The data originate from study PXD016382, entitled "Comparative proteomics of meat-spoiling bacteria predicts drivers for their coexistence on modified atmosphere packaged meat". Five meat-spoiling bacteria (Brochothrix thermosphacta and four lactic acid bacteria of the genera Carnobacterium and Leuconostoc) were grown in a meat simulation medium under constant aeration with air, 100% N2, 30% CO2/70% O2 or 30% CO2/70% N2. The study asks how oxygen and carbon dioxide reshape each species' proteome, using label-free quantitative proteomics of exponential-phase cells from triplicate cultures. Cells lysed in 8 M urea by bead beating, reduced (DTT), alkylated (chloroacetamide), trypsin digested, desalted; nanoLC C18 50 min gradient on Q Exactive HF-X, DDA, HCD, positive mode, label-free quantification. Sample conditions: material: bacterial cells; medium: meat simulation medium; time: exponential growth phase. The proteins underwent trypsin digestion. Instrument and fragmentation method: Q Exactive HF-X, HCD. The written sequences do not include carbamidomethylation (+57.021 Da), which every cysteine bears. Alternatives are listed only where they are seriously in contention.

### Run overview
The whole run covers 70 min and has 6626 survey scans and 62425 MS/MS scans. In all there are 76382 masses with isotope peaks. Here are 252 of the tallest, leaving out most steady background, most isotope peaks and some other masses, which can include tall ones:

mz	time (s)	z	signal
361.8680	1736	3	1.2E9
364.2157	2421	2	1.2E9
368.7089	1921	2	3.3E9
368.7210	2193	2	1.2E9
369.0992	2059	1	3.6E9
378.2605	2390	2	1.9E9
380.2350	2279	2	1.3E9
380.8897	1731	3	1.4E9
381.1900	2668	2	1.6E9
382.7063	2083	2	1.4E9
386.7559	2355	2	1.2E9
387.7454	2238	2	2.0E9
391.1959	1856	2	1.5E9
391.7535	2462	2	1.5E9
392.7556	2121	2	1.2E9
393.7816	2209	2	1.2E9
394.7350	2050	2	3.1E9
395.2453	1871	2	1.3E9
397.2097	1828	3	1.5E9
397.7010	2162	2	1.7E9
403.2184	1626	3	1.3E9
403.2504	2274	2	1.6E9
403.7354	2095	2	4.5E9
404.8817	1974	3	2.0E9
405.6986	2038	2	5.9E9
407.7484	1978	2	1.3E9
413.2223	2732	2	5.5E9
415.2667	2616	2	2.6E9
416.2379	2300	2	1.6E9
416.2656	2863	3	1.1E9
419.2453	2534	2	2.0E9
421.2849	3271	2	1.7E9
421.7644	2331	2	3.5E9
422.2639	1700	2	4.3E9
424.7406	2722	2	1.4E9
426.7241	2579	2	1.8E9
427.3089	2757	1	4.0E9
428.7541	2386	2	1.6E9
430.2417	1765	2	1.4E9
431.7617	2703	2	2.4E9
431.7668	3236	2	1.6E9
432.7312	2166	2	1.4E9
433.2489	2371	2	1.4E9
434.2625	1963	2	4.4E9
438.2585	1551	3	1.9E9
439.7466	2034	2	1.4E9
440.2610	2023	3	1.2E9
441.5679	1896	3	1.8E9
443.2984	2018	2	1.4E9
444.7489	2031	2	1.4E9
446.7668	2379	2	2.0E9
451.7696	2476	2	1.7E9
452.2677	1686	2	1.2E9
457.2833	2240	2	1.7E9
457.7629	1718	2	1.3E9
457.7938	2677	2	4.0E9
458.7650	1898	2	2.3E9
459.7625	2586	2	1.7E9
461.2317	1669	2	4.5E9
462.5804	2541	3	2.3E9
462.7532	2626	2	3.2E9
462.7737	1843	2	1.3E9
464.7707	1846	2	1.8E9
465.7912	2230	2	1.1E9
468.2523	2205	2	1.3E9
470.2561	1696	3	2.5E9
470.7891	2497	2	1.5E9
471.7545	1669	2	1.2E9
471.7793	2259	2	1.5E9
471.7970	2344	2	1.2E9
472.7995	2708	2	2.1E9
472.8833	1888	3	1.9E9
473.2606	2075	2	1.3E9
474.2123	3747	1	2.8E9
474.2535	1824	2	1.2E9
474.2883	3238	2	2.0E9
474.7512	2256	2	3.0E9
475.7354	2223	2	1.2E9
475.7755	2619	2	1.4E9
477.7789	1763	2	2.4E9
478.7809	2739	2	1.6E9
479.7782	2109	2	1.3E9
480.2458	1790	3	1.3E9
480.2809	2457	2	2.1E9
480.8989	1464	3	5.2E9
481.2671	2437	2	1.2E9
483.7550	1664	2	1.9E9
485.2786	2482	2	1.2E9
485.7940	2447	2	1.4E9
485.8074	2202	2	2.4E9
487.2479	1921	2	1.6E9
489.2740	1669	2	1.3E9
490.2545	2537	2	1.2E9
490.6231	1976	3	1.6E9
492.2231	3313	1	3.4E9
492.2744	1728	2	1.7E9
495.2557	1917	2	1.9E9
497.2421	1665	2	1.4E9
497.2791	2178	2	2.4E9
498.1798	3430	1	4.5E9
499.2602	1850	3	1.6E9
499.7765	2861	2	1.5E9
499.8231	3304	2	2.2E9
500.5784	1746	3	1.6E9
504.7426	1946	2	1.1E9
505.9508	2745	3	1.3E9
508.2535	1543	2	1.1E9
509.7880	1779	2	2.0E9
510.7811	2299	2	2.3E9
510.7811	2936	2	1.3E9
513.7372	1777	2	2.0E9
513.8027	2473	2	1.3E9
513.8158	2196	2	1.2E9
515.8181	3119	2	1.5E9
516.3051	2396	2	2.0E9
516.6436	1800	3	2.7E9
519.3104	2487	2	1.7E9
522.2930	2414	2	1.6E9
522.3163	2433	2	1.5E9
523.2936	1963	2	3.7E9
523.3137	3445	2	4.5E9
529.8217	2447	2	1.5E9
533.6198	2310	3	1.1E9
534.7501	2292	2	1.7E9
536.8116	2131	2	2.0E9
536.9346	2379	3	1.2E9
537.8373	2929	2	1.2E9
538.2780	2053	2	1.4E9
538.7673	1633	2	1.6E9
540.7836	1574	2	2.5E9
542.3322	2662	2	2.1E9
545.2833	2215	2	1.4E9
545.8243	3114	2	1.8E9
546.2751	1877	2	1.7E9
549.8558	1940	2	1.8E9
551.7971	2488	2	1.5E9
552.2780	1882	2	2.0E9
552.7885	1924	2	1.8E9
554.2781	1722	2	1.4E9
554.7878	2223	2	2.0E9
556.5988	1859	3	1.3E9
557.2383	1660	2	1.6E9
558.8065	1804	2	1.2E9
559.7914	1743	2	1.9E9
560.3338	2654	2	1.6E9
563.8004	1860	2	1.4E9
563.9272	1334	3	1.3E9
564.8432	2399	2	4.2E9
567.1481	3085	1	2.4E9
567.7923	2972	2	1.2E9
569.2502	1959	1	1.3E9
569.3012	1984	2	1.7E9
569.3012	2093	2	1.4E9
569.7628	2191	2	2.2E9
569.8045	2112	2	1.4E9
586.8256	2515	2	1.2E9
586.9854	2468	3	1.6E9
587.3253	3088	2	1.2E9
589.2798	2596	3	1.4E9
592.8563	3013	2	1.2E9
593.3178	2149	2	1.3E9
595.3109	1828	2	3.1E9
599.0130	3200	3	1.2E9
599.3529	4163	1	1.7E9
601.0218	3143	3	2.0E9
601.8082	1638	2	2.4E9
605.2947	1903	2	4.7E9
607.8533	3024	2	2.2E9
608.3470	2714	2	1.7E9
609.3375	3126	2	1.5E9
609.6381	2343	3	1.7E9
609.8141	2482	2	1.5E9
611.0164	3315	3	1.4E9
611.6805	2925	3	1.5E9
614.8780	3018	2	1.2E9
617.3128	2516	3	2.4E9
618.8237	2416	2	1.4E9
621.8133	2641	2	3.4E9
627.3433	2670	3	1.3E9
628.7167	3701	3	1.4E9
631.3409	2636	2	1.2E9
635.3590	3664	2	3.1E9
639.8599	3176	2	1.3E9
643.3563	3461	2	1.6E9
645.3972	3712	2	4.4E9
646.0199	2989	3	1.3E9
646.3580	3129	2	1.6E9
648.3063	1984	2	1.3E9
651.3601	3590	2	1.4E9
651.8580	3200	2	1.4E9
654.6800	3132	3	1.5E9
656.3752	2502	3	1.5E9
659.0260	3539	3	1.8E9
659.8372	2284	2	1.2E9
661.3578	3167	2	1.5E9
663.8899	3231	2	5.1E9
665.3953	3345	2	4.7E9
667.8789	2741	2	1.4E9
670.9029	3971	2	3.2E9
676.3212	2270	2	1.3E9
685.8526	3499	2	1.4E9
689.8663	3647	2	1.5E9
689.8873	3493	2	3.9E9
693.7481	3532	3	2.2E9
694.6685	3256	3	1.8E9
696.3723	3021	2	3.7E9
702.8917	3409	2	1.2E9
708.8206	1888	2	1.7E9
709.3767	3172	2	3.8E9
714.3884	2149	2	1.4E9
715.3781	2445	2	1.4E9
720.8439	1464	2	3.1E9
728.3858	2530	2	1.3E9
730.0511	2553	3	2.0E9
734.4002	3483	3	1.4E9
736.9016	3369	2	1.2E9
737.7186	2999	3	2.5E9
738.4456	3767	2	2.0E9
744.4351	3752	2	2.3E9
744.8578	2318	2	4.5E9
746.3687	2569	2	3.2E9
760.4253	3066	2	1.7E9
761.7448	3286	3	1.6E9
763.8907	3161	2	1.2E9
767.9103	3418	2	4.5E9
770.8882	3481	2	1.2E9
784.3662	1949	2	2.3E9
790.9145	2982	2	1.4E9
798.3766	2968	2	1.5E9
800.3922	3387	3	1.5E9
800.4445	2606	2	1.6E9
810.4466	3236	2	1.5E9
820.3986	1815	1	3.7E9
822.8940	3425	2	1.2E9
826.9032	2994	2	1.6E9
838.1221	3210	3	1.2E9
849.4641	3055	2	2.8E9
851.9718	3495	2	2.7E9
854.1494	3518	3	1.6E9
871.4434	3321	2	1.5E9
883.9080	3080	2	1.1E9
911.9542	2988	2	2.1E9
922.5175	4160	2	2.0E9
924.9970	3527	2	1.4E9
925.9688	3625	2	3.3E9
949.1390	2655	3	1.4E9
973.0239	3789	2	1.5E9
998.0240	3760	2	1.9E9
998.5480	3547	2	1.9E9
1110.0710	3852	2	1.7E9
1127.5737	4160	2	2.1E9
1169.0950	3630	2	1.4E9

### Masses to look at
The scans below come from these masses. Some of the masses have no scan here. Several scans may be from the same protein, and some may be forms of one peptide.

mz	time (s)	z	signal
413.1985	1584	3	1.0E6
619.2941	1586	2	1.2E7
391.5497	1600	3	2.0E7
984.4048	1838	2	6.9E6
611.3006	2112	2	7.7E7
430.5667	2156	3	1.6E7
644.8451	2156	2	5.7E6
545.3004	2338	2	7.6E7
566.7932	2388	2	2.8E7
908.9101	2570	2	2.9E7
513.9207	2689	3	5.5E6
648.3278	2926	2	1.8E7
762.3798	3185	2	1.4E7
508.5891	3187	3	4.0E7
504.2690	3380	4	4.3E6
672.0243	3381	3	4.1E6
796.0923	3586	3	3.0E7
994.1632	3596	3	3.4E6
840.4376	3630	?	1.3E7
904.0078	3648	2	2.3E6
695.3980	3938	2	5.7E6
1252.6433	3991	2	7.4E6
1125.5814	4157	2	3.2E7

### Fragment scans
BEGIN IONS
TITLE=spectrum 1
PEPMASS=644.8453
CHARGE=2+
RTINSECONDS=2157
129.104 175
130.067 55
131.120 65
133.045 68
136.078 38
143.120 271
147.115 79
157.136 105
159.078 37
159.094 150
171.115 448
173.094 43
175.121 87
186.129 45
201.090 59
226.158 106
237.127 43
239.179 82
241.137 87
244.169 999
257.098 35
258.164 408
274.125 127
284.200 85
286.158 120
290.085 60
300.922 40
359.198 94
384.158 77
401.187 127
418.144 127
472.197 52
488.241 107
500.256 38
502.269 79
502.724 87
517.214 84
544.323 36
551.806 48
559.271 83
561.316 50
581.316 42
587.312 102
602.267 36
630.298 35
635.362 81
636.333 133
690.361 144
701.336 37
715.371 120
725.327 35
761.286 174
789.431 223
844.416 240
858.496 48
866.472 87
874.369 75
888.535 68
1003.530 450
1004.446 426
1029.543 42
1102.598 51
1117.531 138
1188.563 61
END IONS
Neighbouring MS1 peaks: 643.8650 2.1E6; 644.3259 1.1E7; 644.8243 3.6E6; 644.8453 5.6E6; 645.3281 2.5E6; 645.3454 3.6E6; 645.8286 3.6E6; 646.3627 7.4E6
Possible identities:
1. WVDVVENSGKR | 99%
Protein: Oligopeptidase F (pepF, A0AAW9K0X3)
Peak assignments:
* 175.12 = y1 +R
* 561.32 = y5
* 690.36 = y6 +E
* 789.43 = y7 +V
* 1003.53 = y9 +DV
* 502.27 = y9 2+
* 1102.60 = y10 +V
* 551.81 = y10 2+
* 286.16 = b2 +WV
* 401.19 = b3 +D
* 500.26 = b4 +V
* 581.32 = b5-H2O
* 258.16 = a2
* 636.33 = p-NH3 2+
* 159.09 = immonium W

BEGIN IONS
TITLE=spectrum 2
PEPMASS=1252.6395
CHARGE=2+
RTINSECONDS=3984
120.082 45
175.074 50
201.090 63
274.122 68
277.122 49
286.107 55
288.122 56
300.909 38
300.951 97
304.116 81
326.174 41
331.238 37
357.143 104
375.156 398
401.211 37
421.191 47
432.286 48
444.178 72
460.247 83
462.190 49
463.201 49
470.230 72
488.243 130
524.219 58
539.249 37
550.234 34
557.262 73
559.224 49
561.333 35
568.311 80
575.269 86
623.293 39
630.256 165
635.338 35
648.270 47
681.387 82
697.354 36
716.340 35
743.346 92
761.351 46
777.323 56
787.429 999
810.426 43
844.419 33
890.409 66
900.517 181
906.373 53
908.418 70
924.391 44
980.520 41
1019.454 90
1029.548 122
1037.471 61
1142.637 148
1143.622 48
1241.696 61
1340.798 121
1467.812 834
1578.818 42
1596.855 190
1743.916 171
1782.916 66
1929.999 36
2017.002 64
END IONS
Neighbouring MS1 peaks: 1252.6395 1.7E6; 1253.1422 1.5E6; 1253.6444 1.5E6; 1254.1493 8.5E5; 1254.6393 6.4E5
Possible identities:
1. SSEAISWFEPEVLEIPEETLAK | 99%
Protein: Oligopeptidase F (pepF, A0AAW9K0X3)
Peak assignments:
* 331.24 = y3 +LAK
* 432.29 = y4 +T
* 561.33 = y5 +E
* 787.43 = y7 +PE
* 900.52 = y8 +I
* 1029.55 = y9 +E
* 1142.64 = y10 +L
* 1241.70 = y11 +V
* 1467.81 = y13 +PE
* 1596.86 = y14 +E
* 1743.92 = y15 +F
* 1930.00 = y16 +W
* 2017.00 = y17 +S
* 175.07 = b2 +SS
* 304.12 = b3 +E
* 375.16 = b4 +A
* 488.24 = b5 +I
* 575.27 = b6 +S
* 761.35 = b7 +W
* 908.42 = b8 +F
* 1037.47 = b9 +E
* 1578.82 = y14-H2O
* 286.11 = b3-H2O
* 357.14 = b4-H2O
* 470.23 = b5-H2O
* 557.26 = b6-H2O
* 743.35 = b7-H2O
* 890.41 = b8-H2O
* 1019.45 = b9-H2O
* 460.25 = a5
* 201.09 = int(EA)
* 274.12 = int(SW)
* 277.12 = int(FE)
* 288.12 = int(SEA)
* 326.17 = int(PEV)
* 421.19 = int(SWF)
* 463.20 = int(WFE)
* 550.23 = int(SWFE)
* 681.39 = int(PEVLEI)
* 120.08 = immonium F

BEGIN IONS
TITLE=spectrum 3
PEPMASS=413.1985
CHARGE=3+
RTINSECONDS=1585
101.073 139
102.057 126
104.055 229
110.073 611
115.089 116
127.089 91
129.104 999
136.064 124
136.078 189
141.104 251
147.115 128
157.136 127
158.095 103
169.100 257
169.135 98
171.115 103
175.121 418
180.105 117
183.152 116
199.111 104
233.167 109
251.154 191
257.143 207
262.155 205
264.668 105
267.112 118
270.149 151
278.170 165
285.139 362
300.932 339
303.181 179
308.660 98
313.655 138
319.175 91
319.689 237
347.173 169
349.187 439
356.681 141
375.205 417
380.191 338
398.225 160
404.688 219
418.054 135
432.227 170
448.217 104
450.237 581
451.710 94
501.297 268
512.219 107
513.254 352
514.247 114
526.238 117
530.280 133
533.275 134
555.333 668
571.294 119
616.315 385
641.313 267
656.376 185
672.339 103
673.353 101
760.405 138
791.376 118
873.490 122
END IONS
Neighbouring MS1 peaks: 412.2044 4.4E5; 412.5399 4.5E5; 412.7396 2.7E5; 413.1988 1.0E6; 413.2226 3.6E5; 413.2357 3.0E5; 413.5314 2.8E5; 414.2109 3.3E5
Possible identities:
1. HFIDQM[+15.9949]TSSR | 99%
Protein: Oligopeptidase F (pepF, A0AAW9K0X3)
Peak assignments:
* 175.12 = y1 +R
* 262.16 = y2 +S
* 349.19 = y3 +S
* 450.24 = y4 +T
* 285.14 = b2 +HF
* 398.23 = b3 +I
* 513.25 = b4 +D
* 641.31 = b5 +Q
* 158.10 = y1-NH3
* 432.23 = y4-H2O
* 533.28 = y5-CH4SO
* 257.14 = a2
* 101.07 = immonium Q
* 104.06 = immonium M
* 110.07 = immonium H

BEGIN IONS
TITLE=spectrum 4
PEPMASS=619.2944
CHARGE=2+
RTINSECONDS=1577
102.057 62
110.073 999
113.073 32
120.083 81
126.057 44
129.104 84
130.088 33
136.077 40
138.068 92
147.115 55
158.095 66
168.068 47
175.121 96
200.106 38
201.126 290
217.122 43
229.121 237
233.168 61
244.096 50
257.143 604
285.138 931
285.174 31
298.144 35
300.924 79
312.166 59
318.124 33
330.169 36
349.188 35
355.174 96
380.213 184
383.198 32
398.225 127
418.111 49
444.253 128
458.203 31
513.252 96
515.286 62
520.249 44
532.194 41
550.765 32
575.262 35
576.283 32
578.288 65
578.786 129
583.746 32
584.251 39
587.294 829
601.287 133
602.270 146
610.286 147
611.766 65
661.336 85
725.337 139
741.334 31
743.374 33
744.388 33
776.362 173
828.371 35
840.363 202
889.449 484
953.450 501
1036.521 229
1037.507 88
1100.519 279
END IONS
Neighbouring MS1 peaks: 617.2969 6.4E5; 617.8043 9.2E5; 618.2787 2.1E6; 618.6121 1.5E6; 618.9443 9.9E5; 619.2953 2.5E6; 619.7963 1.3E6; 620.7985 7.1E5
Same neutral mass as scan 3, in a different charge state and at about the same time. Recurring here: that scan's b2, b3, b4, y1 and y3.
Possible identities:
1. HFIDQM[+15.9949]TSSR | 99%
Protein: Oligopeptidase F (pepF, A0AAW9K0X3)
Peak assignments:
* 175.12 = y1 +R
* 349.19 = y3 +SS
* 725.34 = y6 +QM[+15.9949]T
* 840.36 = y7 +D
* 953.45 = y8 +I
* 1100.52 = y9 +F
* 550.77 = y9 2+
* 285.14 = b2 +HF
* 398.23 = b3 +I
* 513.25 = b4 +D
* 158.10 = y1-NH3
* 661.34 = y6-CH4SO
* 776.36 = y7-CH4SO
* 889.45 = y8-CH4SO
* 1036.52 = y9-CH4SO
* 380.21 = b3-H2O
* 257.14 = a2
* 587.29 = p-CH4SO 2+
* 610.29 = p-H2O 2+
* 201.13 = int(ID-CO)
* 229.12 = int(ID)
* 244.10 = int(DQ)
* 110.07 = immonium H
* 120.08 = immonium F

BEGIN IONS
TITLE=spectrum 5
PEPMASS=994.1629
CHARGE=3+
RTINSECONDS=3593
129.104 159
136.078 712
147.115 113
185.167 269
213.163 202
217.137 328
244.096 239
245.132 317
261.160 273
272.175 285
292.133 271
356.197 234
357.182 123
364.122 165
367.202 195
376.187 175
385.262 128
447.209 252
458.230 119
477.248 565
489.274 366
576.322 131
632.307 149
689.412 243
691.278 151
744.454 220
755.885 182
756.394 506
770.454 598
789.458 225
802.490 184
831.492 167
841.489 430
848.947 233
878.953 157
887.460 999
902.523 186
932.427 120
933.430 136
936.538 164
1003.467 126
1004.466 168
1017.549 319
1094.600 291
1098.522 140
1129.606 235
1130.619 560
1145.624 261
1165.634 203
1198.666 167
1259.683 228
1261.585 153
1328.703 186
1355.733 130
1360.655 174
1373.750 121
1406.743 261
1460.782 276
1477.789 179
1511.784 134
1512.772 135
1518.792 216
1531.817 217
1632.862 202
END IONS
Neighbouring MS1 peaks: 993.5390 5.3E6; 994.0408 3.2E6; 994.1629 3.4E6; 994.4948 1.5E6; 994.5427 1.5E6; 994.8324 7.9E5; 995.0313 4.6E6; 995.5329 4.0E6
Possible identities:
1. IPHFYYNYYVYQYATGFSAASALAAK via the M+1 peak | 85%
Protein: Oligopeptidase F (pepF, A0AAW9K0X3)
Peak assignments:
* 147.12 = y1 +K
* 789.46 = y9
* 1094.60 = y12 +TGF
* 1165.63 = y13 +A
* 1328.70 = y14 +Y
* 1098.52 = b8
* 1261.59 = b9 +Y
* 1360.66 = b10 +V
* 129.10 = y1-H2O
* 136.08 = immonium Y

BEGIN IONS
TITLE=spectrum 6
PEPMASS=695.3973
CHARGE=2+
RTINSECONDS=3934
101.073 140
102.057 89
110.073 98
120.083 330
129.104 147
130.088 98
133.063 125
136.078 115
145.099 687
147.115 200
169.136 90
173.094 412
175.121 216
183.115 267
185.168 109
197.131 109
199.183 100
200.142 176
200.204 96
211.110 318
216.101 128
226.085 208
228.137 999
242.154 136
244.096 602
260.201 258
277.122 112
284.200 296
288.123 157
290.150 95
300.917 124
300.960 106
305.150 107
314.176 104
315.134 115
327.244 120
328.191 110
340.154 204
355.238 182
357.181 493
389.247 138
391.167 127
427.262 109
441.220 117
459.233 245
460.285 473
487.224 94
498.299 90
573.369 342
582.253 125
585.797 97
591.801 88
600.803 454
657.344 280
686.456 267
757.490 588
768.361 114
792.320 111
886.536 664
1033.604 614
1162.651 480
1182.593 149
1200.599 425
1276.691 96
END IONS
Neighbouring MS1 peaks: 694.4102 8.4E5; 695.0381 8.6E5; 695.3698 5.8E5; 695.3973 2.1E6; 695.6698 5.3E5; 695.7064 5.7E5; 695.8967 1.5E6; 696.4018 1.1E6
Possible identities:
1. LNEFEALIAELK | 99%
Protein: Oligopeptidase F (pepF, A0AAW9K0X3)
Peak assignments:
* 147.12 = y1 +K
* 260.20 = y2 +L
* 389.25 = y3 +E
* 460.29 = y4 +A
* 573.37 = y5 +I
* 686.46 = y6 +L
* 757.49 = y7 +A
* 886.54 = y8 +E
* 1033.60 = y9 +F
* 1162.65 = y10 +E
* 1276.69 = y11 +N
* 228.14 = b2 +LN
* 357.18 = b3 +E
* 129.10 = y1-H2O
* 130.09 = y1-NH3
* 211.11 = b2-NH3
* 340.15 = b3-NH3
* 487.22 = b4-NH3
* 200.14 = a2
* 216.10 = int(NE-CO)
* 226.09 = int(NE-H2O)
* 244.10 = int(NE)
* 277.12 = int(EF)
* 314.18 = int(EAL)
* 391.17 = int(NEF)
* 427.26 = int(EALI)
* 102.06 = immonium E
* 120.08 = immonium F

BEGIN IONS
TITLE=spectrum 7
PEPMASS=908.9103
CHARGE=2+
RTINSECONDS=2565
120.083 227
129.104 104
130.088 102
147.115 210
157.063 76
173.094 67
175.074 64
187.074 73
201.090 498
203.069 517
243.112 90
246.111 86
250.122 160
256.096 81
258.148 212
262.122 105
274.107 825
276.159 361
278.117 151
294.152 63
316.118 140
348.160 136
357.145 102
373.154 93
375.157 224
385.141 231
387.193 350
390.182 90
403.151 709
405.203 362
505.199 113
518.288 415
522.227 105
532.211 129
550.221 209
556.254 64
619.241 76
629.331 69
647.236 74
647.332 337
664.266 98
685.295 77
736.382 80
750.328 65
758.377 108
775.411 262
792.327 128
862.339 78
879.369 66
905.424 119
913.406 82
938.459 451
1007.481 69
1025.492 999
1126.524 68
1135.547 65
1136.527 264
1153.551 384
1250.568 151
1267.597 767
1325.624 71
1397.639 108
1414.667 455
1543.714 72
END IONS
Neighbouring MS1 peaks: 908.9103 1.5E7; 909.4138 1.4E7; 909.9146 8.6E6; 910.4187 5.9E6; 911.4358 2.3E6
Possible identities:
1. SDAEFNQSYQELEEK | 99%
Protein: Oligopeptidase F (pepF, A0AAW9K0X3)
Peak assignments:
* 147.12 = y1 +K
* 276.16 = y2 +E
* 405.20 = y3 +E
* 518.29 = y4 +L
* 647.33 = y5 +E
* 938.46 = y7 +YQ
* 1025.49 = y8 +S
* 1153.55 = y9 +Q
* 1267.60 = y10 +N
* 1414.67 = y11 +F
* 1543.71 = y12 +E
* 203.07 = b2 +SD
* 274.11 = b3 +A
* 403.15 = b4 +E
* 550.22 = b5 +F
* 664.27 = b6 +N
* 792.33 = b7 +Q
* 129.10 = y1-H2O
* 130.09 = y1-NH3
* 258.15 = y2-H2O
* 387.19 = y3-H2O
* 1007.48 = y8-H2O
* 1135.55 = y9-H2O
* 1136.53 = y9-NH3
* 1250.57 = y10-NH3
* 1397.64 = y11-NH3
* 256.10 = b3-H2O
* 385.14 = b4-H2O
* 532.21 = b5-H2O
* 647.24 = b6-NH3
* 862.34 = b8-NH3
* 175.07 = a2
* 246.11 = a3
* 375.16 = a4
* 522.23 = a5
* 173.09 = int(AE-CO)
* 187.07 = int(DA)
* 201.09 = int(AE)
* 243.11 = int(NQ)
* 262.12 = int(FN)
* 316.12 = int(DAE)
* 348.16 = int(AEF)
* 390.18 = int(FNQ)
* 120.08 = immonium F

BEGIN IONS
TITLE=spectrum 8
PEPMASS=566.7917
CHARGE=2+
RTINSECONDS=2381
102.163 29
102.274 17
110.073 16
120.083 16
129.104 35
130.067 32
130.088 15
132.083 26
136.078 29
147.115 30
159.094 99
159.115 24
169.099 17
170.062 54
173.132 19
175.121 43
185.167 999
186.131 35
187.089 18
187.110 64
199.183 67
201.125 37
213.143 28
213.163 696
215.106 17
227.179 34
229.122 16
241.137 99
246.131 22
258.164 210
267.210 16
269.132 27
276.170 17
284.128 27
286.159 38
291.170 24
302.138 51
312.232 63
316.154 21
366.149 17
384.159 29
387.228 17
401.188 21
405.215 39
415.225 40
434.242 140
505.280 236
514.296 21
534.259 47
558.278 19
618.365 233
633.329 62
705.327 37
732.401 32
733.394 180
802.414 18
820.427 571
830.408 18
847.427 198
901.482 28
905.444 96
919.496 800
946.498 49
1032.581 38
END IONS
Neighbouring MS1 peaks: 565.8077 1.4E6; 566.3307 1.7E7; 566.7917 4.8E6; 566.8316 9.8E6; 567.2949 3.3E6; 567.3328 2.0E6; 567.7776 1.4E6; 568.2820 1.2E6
Against scan 1, the neutral mass is about 156.11 Da lighter. Recurring here: that scan's b2 and b3. Shifted by that mass: that scan's y5 to 405.22 (y4 here), y6 to 534.26 (y5 here), y7 to 633.33 (y6 here), y9 to 847.43 (y8 here), y10 to 946.50 (y9 here).
Possible identities:
1. WVDVVENSGK | 99%
Protein: Oligopeptidase F (pepF, A0AAW9K0X3)
Peak assignments:
* 147.12 = y1 +K
* 291.17 = y3 +SG
* 405.22 = y4 +N
* 534.26 = y5 +E
* 633.33 = y6 +V
* 732.40 = y7 +V
* 847.43 = y8 +D
* 946.50 = y9 +V
* 286.16 = b2 +WV
* 401.19 = b3 +D
* 129.10 = y1-H2O
* 130.09 = y1-NH3
* 187.11 = y2-NH3
* 830.41 = y8-NH3
* 258.16 = a2
* 558.28 = p-NH3 2+
* 159.09 = immonium W

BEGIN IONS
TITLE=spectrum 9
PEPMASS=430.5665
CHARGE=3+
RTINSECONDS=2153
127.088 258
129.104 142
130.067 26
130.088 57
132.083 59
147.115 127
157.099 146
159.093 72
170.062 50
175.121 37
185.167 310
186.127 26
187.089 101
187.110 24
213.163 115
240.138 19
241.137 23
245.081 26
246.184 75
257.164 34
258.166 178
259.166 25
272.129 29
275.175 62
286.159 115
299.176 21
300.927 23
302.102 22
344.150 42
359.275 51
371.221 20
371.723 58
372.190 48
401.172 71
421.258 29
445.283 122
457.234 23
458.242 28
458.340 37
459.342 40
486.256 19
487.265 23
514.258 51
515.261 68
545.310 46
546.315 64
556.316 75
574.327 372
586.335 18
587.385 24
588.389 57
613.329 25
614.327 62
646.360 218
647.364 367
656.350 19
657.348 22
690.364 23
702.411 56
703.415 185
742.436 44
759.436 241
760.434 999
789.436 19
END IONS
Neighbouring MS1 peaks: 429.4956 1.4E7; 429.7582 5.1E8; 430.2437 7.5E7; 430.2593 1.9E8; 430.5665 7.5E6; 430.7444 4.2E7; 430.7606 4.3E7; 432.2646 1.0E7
Possible identities: no peptide assigned

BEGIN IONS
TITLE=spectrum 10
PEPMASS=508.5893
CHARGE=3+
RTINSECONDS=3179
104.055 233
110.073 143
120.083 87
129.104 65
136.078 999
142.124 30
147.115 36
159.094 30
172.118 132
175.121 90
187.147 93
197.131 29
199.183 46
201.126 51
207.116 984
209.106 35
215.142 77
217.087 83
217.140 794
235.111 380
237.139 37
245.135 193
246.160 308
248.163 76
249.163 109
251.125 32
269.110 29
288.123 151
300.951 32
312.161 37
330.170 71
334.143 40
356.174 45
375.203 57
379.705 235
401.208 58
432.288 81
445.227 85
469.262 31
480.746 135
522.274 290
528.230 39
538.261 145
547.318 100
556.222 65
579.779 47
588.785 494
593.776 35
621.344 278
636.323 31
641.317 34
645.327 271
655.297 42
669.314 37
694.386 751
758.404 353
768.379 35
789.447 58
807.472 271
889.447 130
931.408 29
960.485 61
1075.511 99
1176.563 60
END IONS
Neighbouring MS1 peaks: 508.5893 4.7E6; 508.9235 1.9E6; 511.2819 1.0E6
Possible identities:
1. AYITDAMHVFEAR | 99%
Protein: Oligopeptidase F (pepF, A0AAW9K0X3)
Peak assignments:
* 175.12 = y1 +R
* 246.16 = y2 +A
* 375.20 = y3 +E
* 522.27 = y4 +F
* 621.34 = y5 +V
* 758.40 = y6 +H
* 379.71 = y6 2+
* 889.45 = y7 +M
* 445.23 = y7 2+
* 960.49 = y8 +A
* 480.75 = y8 2+
* 1075.51 = y9 +D
* 538.26 = y9 2+
* 1176.56 = y10 +T
* 588.79 = y10 2+
* 645.33 = y11 2+ +I
* 235.11 = b2 +AY
* 579.78 = y10-H2O 2+
* 636.32 = y11-H2O 2+
* 207.12 = a2
* 187.15 = int(IT-CO)
* 197.13 = int(IT-H2O)
* 215.14 = int(IT)
* 217.09 = int(TD)
* 237.14 = int(HV)
* 269.11 = int(MH)
* 288.12 = int(TDA)
* 312.16 = int(ITD-H2O)
* 330.17 = int(ITD)
* 401.21 = int(ITDA)
* 104.06 = immonium M
* 110.07 = immonium H
* 120.08 = immonium F
* 136.08 = immonium Y

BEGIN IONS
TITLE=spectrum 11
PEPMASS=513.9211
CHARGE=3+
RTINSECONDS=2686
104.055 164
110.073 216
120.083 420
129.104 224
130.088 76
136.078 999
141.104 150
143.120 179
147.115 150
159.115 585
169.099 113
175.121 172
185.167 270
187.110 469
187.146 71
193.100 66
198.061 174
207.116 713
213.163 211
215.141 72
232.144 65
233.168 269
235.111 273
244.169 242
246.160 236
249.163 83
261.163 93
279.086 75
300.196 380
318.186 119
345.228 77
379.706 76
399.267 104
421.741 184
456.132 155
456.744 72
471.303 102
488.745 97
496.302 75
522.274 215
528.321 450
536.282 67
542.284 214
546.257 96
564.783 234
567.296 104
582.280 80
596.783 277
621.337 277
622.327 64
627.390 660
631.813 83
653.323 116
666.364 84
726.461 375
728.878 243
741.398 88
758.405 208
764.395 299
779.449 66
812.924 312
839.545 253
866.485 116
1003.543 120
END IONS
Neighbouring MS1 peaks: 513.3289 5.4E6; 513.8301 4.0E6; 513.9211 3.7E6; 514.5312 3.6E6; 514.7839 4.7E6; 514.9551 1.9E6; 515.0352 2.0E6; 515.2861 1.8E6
Against scan 10, the neutral mass is about 16.00 Da heavier. The peaks in common include that scan's b2, y1, y2, y4, y6 and y6 2+. Shifted by that mass, divided by the ion's charge: that scan's y8 2+ to 488.75, y9 2+ to 546.26, y10 2+ to 596.78, y11 2+ to 653.32.
Possible identities:
1. AYITDAM[+15.9949]HVFEAR | 99%
Protein: Oligopeptidase F (pepF, A0AAW9K0X3)
Peak assignments:
* 175.12 = y1 +R
* 246.16 = y2 +A
* 522.27 = y4 +FE
* 758.41 = y6 +HV
* 379.71 = y6 2+
* 488.75 = y8 2+ +AM[+15.9949]
* 546.26 = y9 2+ +D
* 596.78 = y10 2+ +T
* 653.32 = y11 2+ +I
* 235.11 = b2 +AY
* 456.74 = y8-CH4SO 2+
* 564.78 = y10-CH4SO 2+
* 207.12 = a2
* 104.06 = immonium M
* 110.07 = immonium H
* 120.08 = immonium F
* 136.08 = immonium Y
Probable co-eluting peptide: SVIVVGPNLK, charge 2, m/z 513.33; its peaks: y1 147.12, b2 187.11, b3 300.20, b4 399.27, y5 528.32, y6 627.39, y7 726.46, y8 839.55

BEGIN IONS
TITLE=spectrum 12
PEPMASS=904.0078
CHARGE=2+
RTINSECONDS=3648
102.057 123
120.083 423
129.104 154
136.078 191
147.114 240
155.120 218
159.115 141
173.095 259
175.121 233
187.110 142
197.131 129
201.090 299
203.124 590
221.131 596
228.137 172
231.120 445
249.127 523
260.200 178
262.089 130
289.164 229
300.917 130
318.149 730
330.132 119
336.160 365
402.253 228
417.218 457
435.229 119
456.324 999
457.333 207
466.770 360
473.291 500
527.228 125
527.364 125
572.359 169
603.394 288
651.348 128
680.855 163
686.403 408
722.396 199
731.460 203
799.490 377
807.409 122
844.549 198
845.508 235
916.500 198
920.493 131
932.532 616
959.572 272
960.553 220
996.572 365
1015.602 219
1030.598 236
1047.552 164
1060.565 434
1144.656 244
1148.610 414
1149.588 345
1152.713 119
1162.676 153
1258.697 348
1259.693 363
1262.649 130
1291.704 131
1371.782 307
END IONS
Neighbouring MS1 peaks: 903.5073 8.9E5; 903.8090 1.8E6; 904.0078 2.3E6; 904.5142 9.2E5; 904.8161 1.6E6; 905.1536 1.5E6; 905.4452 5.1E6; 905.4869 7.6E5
Possible identities:
1. TFSVLNNADIQFPVIK via the M+1 peak | 99%
Protein: Oligopeptidase F (pepF, A0AAW9K0X3)
Peak assignments:
* 147.11 = y1 +K
* 260.20 = y2 +I
* 456.32 = y4 +PV
* 603.39 = y5 +F
* 731.46 = y6 +Q
* 844.55 = y7 +I
* 959.57 = y8 +D
* 1030.60 = y9 +A
* 1144.66 = y10 +N
* 1258.70 = y11 +N
* 1371.78 = y12 +L
* 249.13 = b2 +TF
* 336.16 = b3 +S
* 435.23 = b4 +V
* 129.10 = y1-H2O
* 318.15 = b3-H2O
* 417.22 = b4-H2O
* 221.13 = a2
* 120.08 = immonium F
* 1259.69 = y11 M+1

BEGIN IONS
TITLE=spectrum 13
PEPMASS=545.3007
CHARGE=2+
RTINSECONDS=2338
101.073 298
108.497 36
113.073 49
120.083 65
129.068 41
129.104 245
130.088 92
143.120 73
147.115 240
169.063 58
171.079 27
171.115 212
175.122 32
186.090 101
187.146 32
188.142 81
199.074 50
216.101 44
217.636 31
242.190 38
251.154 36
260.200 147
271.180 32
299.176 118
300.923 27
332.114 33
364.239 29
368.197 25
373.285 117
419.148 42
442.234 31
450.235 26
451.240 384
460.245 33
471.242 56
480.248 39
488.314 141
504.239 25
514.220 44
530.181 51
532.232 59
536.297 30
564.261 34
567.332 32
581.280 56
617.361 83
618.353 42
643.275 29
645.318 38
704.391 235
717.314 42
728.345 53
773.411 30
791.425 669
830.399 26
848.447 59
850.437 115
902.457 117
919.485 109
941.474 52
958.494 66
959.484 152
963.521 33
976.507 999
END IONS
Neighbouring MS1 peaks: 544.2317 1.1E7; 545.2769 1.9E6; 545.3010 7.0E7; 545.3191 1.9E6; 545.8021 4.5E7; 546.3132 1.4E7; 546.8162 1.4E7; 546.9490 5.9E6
Possible identities:
1. IGQSSEDLLK | 99%
Protein: Oligopeptidase F (pepF, A0AAW9K0X3)
Peak assignments:
* 147.12 = y1 +K
* 260.20 = y2 +L
* 373.29 = y3 +L
* 488.31 = y4 +D
* 617.36 = y5 +E
* 704.39 = y6 +S
* 791.43 = y7 +S
* 919.49 = y8 +Q
* 460.25 = y8 2+
* 976.51 = y9 +G
* 171.12 = b2 +IG
* 299.18 = b3 +Q
* 717.31 = b7
* 830.40 = b8 +L
* 129.10 = y1-H2O
* 130.09 = y1-NH3
* 242.19 = y2-H2O
* 773.41 = y7-H2O
* 902.46 = y8-NH3
* 451.24 = y8-H2O 2+
* 958.49 = y9-H2O
* 959.48 = y9-NH3
* 480.25 = y9-NH3 2+
* 368.20 = b4-H2O
* 143.12 = a2
* 271.18 = a3
* 536.30 = p-H2O 2+
* 186.09 = int(GQ)
* 216.10 = int(QS)
* 332.11 = int(SED)
* 419.15 = int(SSED)
* 101.07 = immonium Q

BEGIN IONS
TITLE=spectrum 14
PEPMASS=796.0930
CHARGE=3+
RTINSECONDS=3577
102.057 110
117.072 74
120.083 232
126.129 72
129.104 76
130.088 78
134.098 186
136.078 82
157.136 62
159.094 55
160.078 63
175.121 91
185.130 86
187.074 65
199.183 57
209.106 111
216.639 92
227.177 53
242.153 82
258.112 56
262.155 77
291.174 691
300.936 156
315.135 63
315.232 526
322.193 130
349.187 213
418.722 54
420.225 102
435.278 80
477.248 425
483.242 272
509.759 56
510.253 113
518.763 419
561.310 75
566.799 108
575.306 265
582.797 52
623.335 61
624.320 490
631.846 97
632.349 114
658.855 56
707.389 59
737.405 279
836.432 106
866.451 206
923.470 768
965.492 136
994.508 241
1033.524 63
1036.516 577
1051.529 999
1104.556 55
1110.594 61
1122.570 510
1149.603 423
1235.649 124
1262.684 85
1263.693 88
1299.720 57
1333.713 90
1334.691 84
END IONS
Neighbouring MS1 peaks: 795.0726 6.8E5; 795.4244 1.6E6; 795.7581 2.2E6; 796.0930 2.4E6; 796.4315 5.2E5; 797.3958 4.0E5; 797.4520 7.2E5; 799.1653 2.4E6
Possible identities:
1. AHILSANEEALLAGAGEIFGASSR via the M+2 peak | 99%
Protein: Oligopeptidase F (pepF, A0AAW9K0X3)
Peak assignments:
* 175.12 = y1 +R
* 262.16 = y2 +S
* 349.19 = y3 +S
* 420.23 = y4 +A
* 477.25 = y5 +G
* 624.32 = y6 +F
* 737.41 = y7 +I
* 866.45 = y8 +E
* 923.47 = y9 +G
* 994.51 = y10 +A
* 1051.53 = y11 +G
* 1122.57 = y12 +A
* 1235.65 = y13 +L
* 209.11 = b2 +AH
* 322.19 = b3 +I
* 435.28 = b4 +L
* 707.39 = b7 +SAN
* 836.43 = b8 +E
* 418.72 = b8 2+
* 965.49 = b9 +E
* 483.24 = b9 2+
* 1036.52 = b10 +A
* 518.76 = b10 2+
* 1149.60 = b11 +L
* 575.31 = b11 2+
* 1262.68 = b12 +L
* 631.85 = b12 2+
* 1033.52 = y11-H2O
* 1104.56 = y12-H2O
* 509.76 = b10-H2O 2+
* 510.25 = b10-NH3 2+
* 566.80 = b11-NH3 2+
* 623.34 = b12-NH3 2+
* 658.86 = b13-NH3 2+
* 157.14 = int(AL-CO)
* 185.13 = int(AL)
* 187.07 = int(GE)
* 199.18 = int(IL-CO)
* 227.18 = int(IL)
* 242.15 = int(LAG)
* 258.11 = int(AGE)
* 315.14 = int(ANE)
* 102.06 = immonium E
* 120.08 = immonium F
* 632.35 = b12 2+ M+1
* 1263.69 = b12 M+1

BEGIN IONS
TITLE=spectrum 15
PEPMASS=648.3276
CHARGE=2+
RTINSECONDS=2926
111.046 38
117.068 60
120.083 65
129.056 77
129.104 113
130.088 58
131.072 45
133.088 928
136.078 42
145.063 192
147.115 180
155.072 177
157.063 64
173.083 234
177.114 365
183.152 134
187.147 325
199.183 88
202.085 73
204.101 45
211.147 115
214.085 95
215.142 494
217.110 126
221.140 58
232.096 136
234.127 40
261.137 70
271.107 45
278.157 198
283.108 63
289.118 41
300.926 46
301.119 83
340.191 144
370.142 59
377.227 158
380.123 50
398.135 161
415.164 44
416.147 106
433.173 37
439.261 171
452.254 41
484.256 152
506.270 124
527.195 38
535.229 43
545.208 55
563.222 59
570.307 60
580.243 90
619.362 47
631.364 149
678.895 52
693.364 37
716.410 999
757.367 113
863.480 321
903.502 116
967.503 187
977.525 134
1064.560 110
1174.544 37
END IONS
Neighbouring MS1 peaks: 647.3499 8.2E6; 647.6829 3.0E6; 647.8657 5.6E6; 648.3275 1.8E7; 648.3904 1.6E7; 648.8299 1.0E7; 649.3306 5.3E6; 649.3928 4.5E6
Possible identities:
1. SGSSNFPIEVMK | 99%
Protein: Oligopeptidase F (pepF, A0AAW9K0X3)
Peak assignments:
* 147.12 = y1 +K
* 278.16 = y2 +M
* 377.23 = y3 +V
* 506.27 = y4 +E
* 619.36 = y5 +I
* 716.41 = y6 +P
* 863.48 = y7 +F
* 977.53 = y8 +N
* 1064.56 = y9 +S
* 145.06 = b2 +SG
* 232.10 = b3 +S
* 433.17 = b5 +SN
* 580.24 = b6 +F
* 129.10 = y1-H2O
* 130.09 = y1-NH3
* 214.09 = b3-H2O
* 301.12 = b4-H2O
* 415.16 = b5-H2O
* 416.15 = b5-NH3
* 563.22 = b6-NH3
* 117.07 = a2
* 204.10 = a3
* 271.11 = int(SSN-H2O)
* 289.12 = int(SSN)
* 340.19 = int(PIE)
* 439.26 = int(PIEV)
* 120.08 = immonium F

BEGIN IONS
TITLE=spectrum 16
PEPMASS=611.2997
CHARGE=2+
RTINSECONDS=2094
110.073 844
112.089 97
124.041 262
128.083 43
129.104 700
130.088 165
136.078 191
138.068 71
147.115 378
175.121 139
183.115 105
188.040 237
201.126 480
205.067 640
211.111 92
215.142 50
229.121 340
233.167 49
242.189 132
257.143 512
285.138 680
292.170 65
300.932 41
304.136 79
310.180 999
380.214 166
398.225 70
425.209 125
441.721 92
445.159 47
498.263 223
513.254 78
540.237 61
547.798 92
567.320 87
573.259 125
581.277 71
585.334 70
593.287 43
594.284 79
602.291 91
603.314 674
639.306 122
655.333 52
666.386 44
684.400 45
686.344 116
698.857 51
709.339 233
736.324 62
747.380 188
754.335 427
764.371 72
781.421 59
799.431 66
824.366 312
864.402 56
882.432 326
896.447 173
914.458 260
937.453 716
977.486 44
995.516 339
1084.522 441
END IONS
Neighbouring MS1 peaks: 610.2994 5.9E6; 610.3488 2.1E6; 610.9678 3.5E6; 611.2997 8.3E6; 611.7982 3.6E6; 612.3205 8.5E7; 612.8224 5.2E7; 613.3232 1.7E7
Relative to scan 3, the neutral mass is about 15.99 Da lighter. Recurring here: scan 3's b2, b3, b4 and y1.
Possible identities:
1. HFIDQMTSSR | 90%
Protein: Oligopeptidase F (pepF, A0AAW9K0X3)
Peak assignments:
* 175.12 = y1 +R
* 581.28 = y5
* 709.34 = y6 +Q
* 824.37 = y7 +D
* 937.45 = y8 +I
* 1084.52 = y9 +F
* 285.14 = b2 +HF
* 398.23 = b3 +I
* 513.25 = b4 +D
* 380.21 = b3-H2O
* 257.14 = a2
* 602.29 = p-H2O 2+
* 110.07 = immonium H
* 112.09 = immonium R-NH3

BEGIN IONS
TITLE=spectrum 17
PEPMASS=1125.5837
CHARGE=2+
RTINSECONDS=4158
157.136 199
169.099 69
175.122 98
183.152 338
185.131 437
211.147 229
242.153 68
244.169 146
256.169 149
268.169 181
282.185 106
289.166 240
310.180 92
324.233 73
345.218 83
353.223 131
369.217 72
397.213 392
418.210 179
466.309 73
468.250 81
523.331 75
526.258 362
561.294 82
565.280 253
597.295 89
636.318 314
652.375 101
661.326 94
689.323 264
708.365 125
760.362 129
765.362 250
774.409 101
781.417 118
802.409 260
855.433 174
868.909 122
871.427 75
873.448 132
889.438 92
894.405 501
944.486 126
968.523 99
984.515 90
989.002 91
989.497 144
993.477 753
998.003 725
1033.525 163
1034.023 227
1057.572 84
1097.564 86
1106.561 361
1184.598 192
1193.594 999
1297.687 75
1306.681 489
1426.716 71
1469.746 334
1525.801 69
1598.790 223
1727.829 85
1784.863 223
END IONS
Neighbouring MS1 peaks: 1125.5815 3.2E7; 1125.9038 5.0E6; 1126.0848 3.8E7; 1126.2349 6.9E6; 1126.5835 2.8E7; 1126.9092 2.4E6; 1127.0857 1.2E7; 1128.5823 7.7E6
Possible identities:
1. ALAPLGEEYLSIVEEAFENR | 99%
Protein: Oligopeptidase F (pepF, A0AAW9K0X3)
Peak assignments:
* 175.12 = y1 +R
* 289.17 = y2 +N
* 418.21 = y3 +E
* 565.28 = y4 +F
* 636.32 = y5 +A
* 765.36 = y6 +E
* 894.41 = y7 +E
* 993.48 = y8 +V
* 1106.56 = y9 +I
* 1193.59 = y10 +S
* 597.30 = y10 2+
* 1306.68 = y11 +L
* 1469.75 = y12 +Y
* 1598.79 = y13 +E
* 1727.83 = y14 +E
* 1784.86 = y15 +G
* 998.00 = y17 2+ +PL
* 1033.53 = y18 2+ +A
* 185.13 = b2 +AL
* 256.17 = b3 +A
* 353.22 = b4 +P
* 466.31 = b5 +L
* 523.33 = b6 +G
* 652.38 = b7 +E
* 781.42 = b8 +E
* 944.49 = b9 +Y
* 1057.57 = b10 +L
* 989.00 = y17-H2O 2+
* 989.50 = y17-NH3 2+
* 157.14 = a2
* 169.10 = int(AP)
* 183.15 = int(PL-CO)
* 211.15 = int(PL)
* 268.17 = int(PLG)
* 282.19 = int(LAP)
* 397.21 = int(PLGE)
* 526.26 = int(PLGEE)
* 689.32 = int(PLGEEY)
* 1034.02 = y18 2+ M+1

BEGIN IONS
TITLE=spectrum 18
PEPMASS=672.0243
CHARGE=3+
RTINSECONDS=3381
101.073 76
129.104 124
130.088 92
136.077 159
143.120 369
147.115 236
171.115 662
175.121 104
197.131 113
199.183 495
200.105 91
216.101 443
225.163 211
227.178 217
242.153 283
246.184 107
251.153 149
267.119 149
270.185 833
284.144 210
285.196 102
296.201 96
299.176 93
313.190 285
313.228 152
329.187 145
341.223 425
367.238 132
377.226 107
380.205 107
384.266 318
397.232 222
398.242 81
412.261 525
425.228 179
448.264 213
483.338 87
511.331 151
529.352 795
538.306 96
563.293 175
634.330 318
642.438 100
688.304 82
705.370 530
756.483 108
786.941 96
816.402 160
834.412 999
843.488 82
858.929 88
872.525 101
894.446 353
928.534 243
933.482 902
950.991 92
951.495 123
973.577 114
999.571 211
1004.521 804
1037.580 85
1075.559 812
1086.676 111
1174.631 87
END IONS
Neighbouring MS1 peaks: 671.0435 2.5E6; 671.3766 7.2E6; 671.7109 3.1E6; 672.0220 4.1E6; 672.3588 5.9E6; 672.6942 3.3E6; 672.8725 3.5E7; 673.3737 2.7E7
Possible identities:
1. ILAGEEHALEHYLDYLK | 90%
Protein: Oligopeptidase F (pepF, A0AAW9K0X3)
Peak assignments:
* 147.12 = y1 +K
* 858.93 = y14 2+
* 894.45 = y15 2+ +A
* 950.99 = y16 2+ +L
* 227.18 = b2 +IL
* 129.10 = y1-H2O
* 130.09 = y1-NH3
* 199.18 = a2
* 136.08 = immonium Y
* 951.50 = y16 2+ M+1
Probable co-eluting peptide: GLVAAVEAADAMVK, charge 2, m/z 672.87; its peaks: b2 171.12, y2 246.18, b3 270.19, b4 341.22, y3 377.23, b5 412.26, y4 448.26, b6 511.33, y5 563.29, y6 634.33, y7 705.37, y8 834.41, y9 933.48, y10 1004.52, y11 1075.56, y12 1174.63

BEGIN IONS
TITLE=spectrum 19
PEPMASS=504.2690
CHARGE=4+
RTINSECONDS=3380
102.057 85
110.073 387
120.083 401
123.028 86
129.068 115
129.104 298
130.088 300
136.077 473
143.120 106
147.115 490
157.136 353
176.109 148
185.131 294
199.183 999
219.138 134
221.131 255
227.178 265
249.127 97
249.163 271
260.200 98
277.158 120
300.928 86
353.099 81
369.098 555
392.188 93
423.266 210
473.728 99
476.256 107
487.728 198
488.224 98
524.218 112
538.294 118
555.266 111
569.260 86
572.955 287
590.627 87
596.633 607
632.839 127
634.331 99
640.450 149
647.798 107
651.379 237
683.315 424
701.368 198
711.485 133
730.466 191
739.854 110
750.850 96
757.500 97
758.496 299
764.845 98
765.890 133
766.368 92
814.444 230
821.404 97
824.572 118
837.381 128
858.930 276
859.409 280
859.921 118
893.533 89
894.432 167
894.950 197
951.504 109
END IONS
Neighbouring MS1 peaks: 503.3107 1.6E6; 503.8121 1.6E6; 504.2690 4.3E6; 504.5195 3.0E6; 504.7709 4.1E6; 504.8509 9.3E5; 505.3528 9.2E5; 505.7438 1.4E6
The same neutral mass as scan 18, in a different charge state and at about the same time. Recurring here: scan 18's b2, y1 and y14 2+.
Possible identities:
1. ILAGEEHALEHYLDYLK | 99%
Protein: Oligopeptidase F (pepF, A0AAW9K0X3)
Peak assignments:
* 147.12 = y1 +K
* 260.20 = y2 +L
* 423.27 = y3 +Y
* 538.29 = y4 +D
* 651.38 = y5 +L
* 814.44 = y6 +Y
* 951.50 = y7 +H
* 476.26 = y7 2+
* 632.84 = y10 2+ +ALE
* 701.37 = y11 2+ +H
* 765.89 = y12 2+ +E
* 858.93 = y14 2+ +GE
* 572.96 = y14 3+
* 596.63 = y15 3+ +A
* 634.33 = y16 3+ +L
* 227.18 = b2 +IL
* 129.10 = y1-H2O
* 130.09 = y1-NH3
* 821.40 = y13-H2O 2+
* 199.18 = a2
* 129.07 = int(AG)
* 157.14 = int(LA-CO)
* 185.13 = int(LA)
* 249.16 = int(YL-CO)
* 277.16 = int(YL)
* 392.19 = int(YLD)
* 102.06 = immonium E
* 110.07 = immonium H
* 136.08 = immonium Y

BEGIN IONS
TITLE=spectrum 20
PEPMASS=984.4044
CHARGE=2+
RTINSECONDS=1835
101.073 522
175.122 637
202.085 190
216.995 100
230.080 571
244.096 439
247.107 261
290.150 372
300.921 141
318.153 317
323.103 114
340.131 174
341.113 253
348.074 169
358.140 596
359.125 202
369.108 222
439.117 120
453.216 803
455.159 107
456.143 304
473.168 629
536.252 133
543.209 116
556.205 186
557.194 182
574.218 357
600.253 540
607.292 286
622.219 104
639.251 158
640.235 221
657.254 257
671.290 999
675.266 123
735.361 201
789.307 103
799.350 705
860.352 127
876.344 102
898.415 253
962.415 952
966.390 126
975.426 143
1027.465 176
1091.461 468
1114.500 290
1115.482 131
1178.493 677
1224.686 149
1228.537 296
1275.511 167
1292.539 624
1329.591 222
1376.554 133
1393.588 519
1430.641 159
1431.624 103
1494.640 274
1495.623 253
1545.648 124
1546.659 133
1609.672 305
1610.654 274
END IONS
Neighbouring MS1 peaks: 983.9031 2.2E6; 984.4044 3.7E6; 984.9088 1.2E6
Possible identities:
1. NDQDTTNSEYQAM[+15.9949]YDR via the M+1 peak | 99%
Protein: Oligopeptidase F (pepF, A0AAW9K0X3)
Peak assignments:
* 175.12 = y1 +R
* 290.15 = y2 +D
* 453.22 = y3 +Y
* 600.25 = y4 +M[+15.9949]
* 671.29 = y5 +A
* 799.35 = y6 +Q
* 962.42 = y7 +Y
* 1091.46 = y8 +E
* 1178.49 = y9 +S
* 1292.54 = y10 +N
* 1393.59 = y11 +T
* 1494.64 = y12 +T
* 1609.67 = y13 +D
* 230.08 = b2 +ND
* 358.14 = b3 +Q
* 473.17 = b4 +D
* 574.22 = b5 +T
* 675.27 = b6 +T
* 789.31 = b7 +N
* 876.34 = b8 +S
* 536.25 = y4-CH4SO
* 607.29 = y5-CH4SO
* 898.42 = y7-CH4SO
* 1027.47 = y8-CH4SO
* 1114.50 = y9-CH4SO
* 1228.54 = y10-CH4SO
* 1275.51 = y10-NH3
* 1329.59 = y11-CH4SO
* 1376.55 = y11-NH3
* 1430.64 = y12-CH4SO
* 860.35 = y14-H2O 2+
* 340.13 = b3-H2O
* 341.11 = b3-NH3
* 455.16 = b4-H2O
* 456.14 = b4-NH3
* 556.21 = b5-H2O
* 557.19 = b5-NH3
* 657.25 = b6-H2O
* 202.09 = a2
* 244.10 = int(DQ)
* 359.13 = int(DQD)
* 101.07 = immonium Q

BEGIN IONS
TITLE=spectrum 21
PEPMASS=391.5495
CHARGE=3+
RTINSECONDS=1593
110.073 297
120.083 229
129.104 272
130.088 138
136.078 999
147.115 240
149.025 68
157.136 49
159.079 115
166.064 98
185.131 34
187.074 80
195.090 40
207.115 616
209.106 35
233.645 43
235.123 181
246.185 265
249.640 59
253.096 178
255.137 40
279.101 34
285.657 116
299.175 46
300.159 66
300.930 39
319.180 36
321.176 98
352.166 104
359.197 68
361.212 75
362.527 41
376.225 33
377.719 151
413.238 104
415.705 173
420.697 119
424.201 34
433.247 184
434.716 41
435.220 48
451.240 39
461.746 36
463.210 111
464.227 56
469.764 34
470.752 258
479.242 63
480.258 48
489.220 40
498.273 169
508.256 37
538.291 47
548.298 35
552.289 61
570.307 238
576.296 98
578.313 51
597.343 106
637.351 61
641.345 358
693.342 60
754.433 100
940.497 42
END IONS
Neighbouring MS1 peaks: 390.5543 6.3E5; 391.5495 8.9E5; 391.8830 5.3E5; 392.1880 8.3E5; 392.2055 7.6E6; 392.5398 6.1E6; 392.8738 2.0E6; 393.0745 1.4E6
Possible identities:
1. NINWQRDVK | 85%
Protein: Proline--tRNA ligase (proS, A0AB35G0Z0, Leuconostoc gelidum)
Peak assignments:
* 147.12 = y1 +K
* 246.19 = y2 +V
* 361.21 = y3 +D
* 464.23 = b7 2+
* 130.09 = y1-NH3

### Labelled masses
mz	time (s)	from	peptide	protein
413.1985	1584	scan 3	HFIDQM[+15.9949]TSSR	pepF
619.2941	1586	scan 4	HFIDQM[+15.9949]TSSR	pepF
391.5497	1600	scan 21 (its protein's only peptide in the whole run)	NINWQRDVK	proS (rests on one peptide)
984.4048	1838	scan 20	NDQDTTNSEYQAM[+15.9949]YDR via the M+1 peak	pepF
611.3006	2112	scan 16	HFIDQMTSSR	pepF
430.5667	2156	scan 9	no label	-
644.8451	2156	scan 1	WVDVVENSGKR	pepF
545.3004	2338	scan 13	IGQSSEDLLK	pepF
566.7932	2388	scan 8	WVDVVENSGK	pepF
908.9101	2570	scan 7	SDAEFNQSYQELEEK	pepF
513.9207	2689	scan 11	AYITDAM[+15.9949]HVFEAR	pepF
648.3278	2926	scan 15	SGSSNFPIEVMK	pepF
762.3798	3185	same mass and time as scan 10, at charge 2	AYITDAMHVFEAR	pepF
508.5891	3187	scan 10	AYITDAMHVFEAR	pepF
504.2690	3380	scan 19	ILAGEEHALEHYLDYLK	pepF
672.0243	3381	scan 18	ILAGEEHALEHYLDYLK	pepF
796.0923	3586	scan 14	AHILSANEEALLAGAGEIFGASSR via the M+2 peak	pepF
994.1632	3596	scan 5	IPHFYYNYYVYQYATGFSAASALAAK via the M+1 peak	pepF
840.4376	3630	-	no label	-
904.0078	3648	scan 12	TFSVLNNADIQFPVIK via the M+1 peak	pepF
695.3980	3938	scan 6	LNEFEALIAELK	pepF
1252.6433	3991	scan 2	SSEAISWFEPEVLEIPEETLAK	pepF
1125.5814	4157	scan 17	ALAPLGEEYLSIVEEAFENR	pepF

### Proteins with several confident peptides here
- Scans 1, 2, 3, 4, 5, 6, 7, 8, 10, 11, 12, 13, 14, 15, 16, 17, 18, 19 and 20: 15 peptides of Oligopeptidase F (pepF, A0AAW9K0X3). These scans cover residues 27-41, 52-61, 84-99, 107-128, 141-190, 331-361, 516-570 and 580-604 of its 605 residues.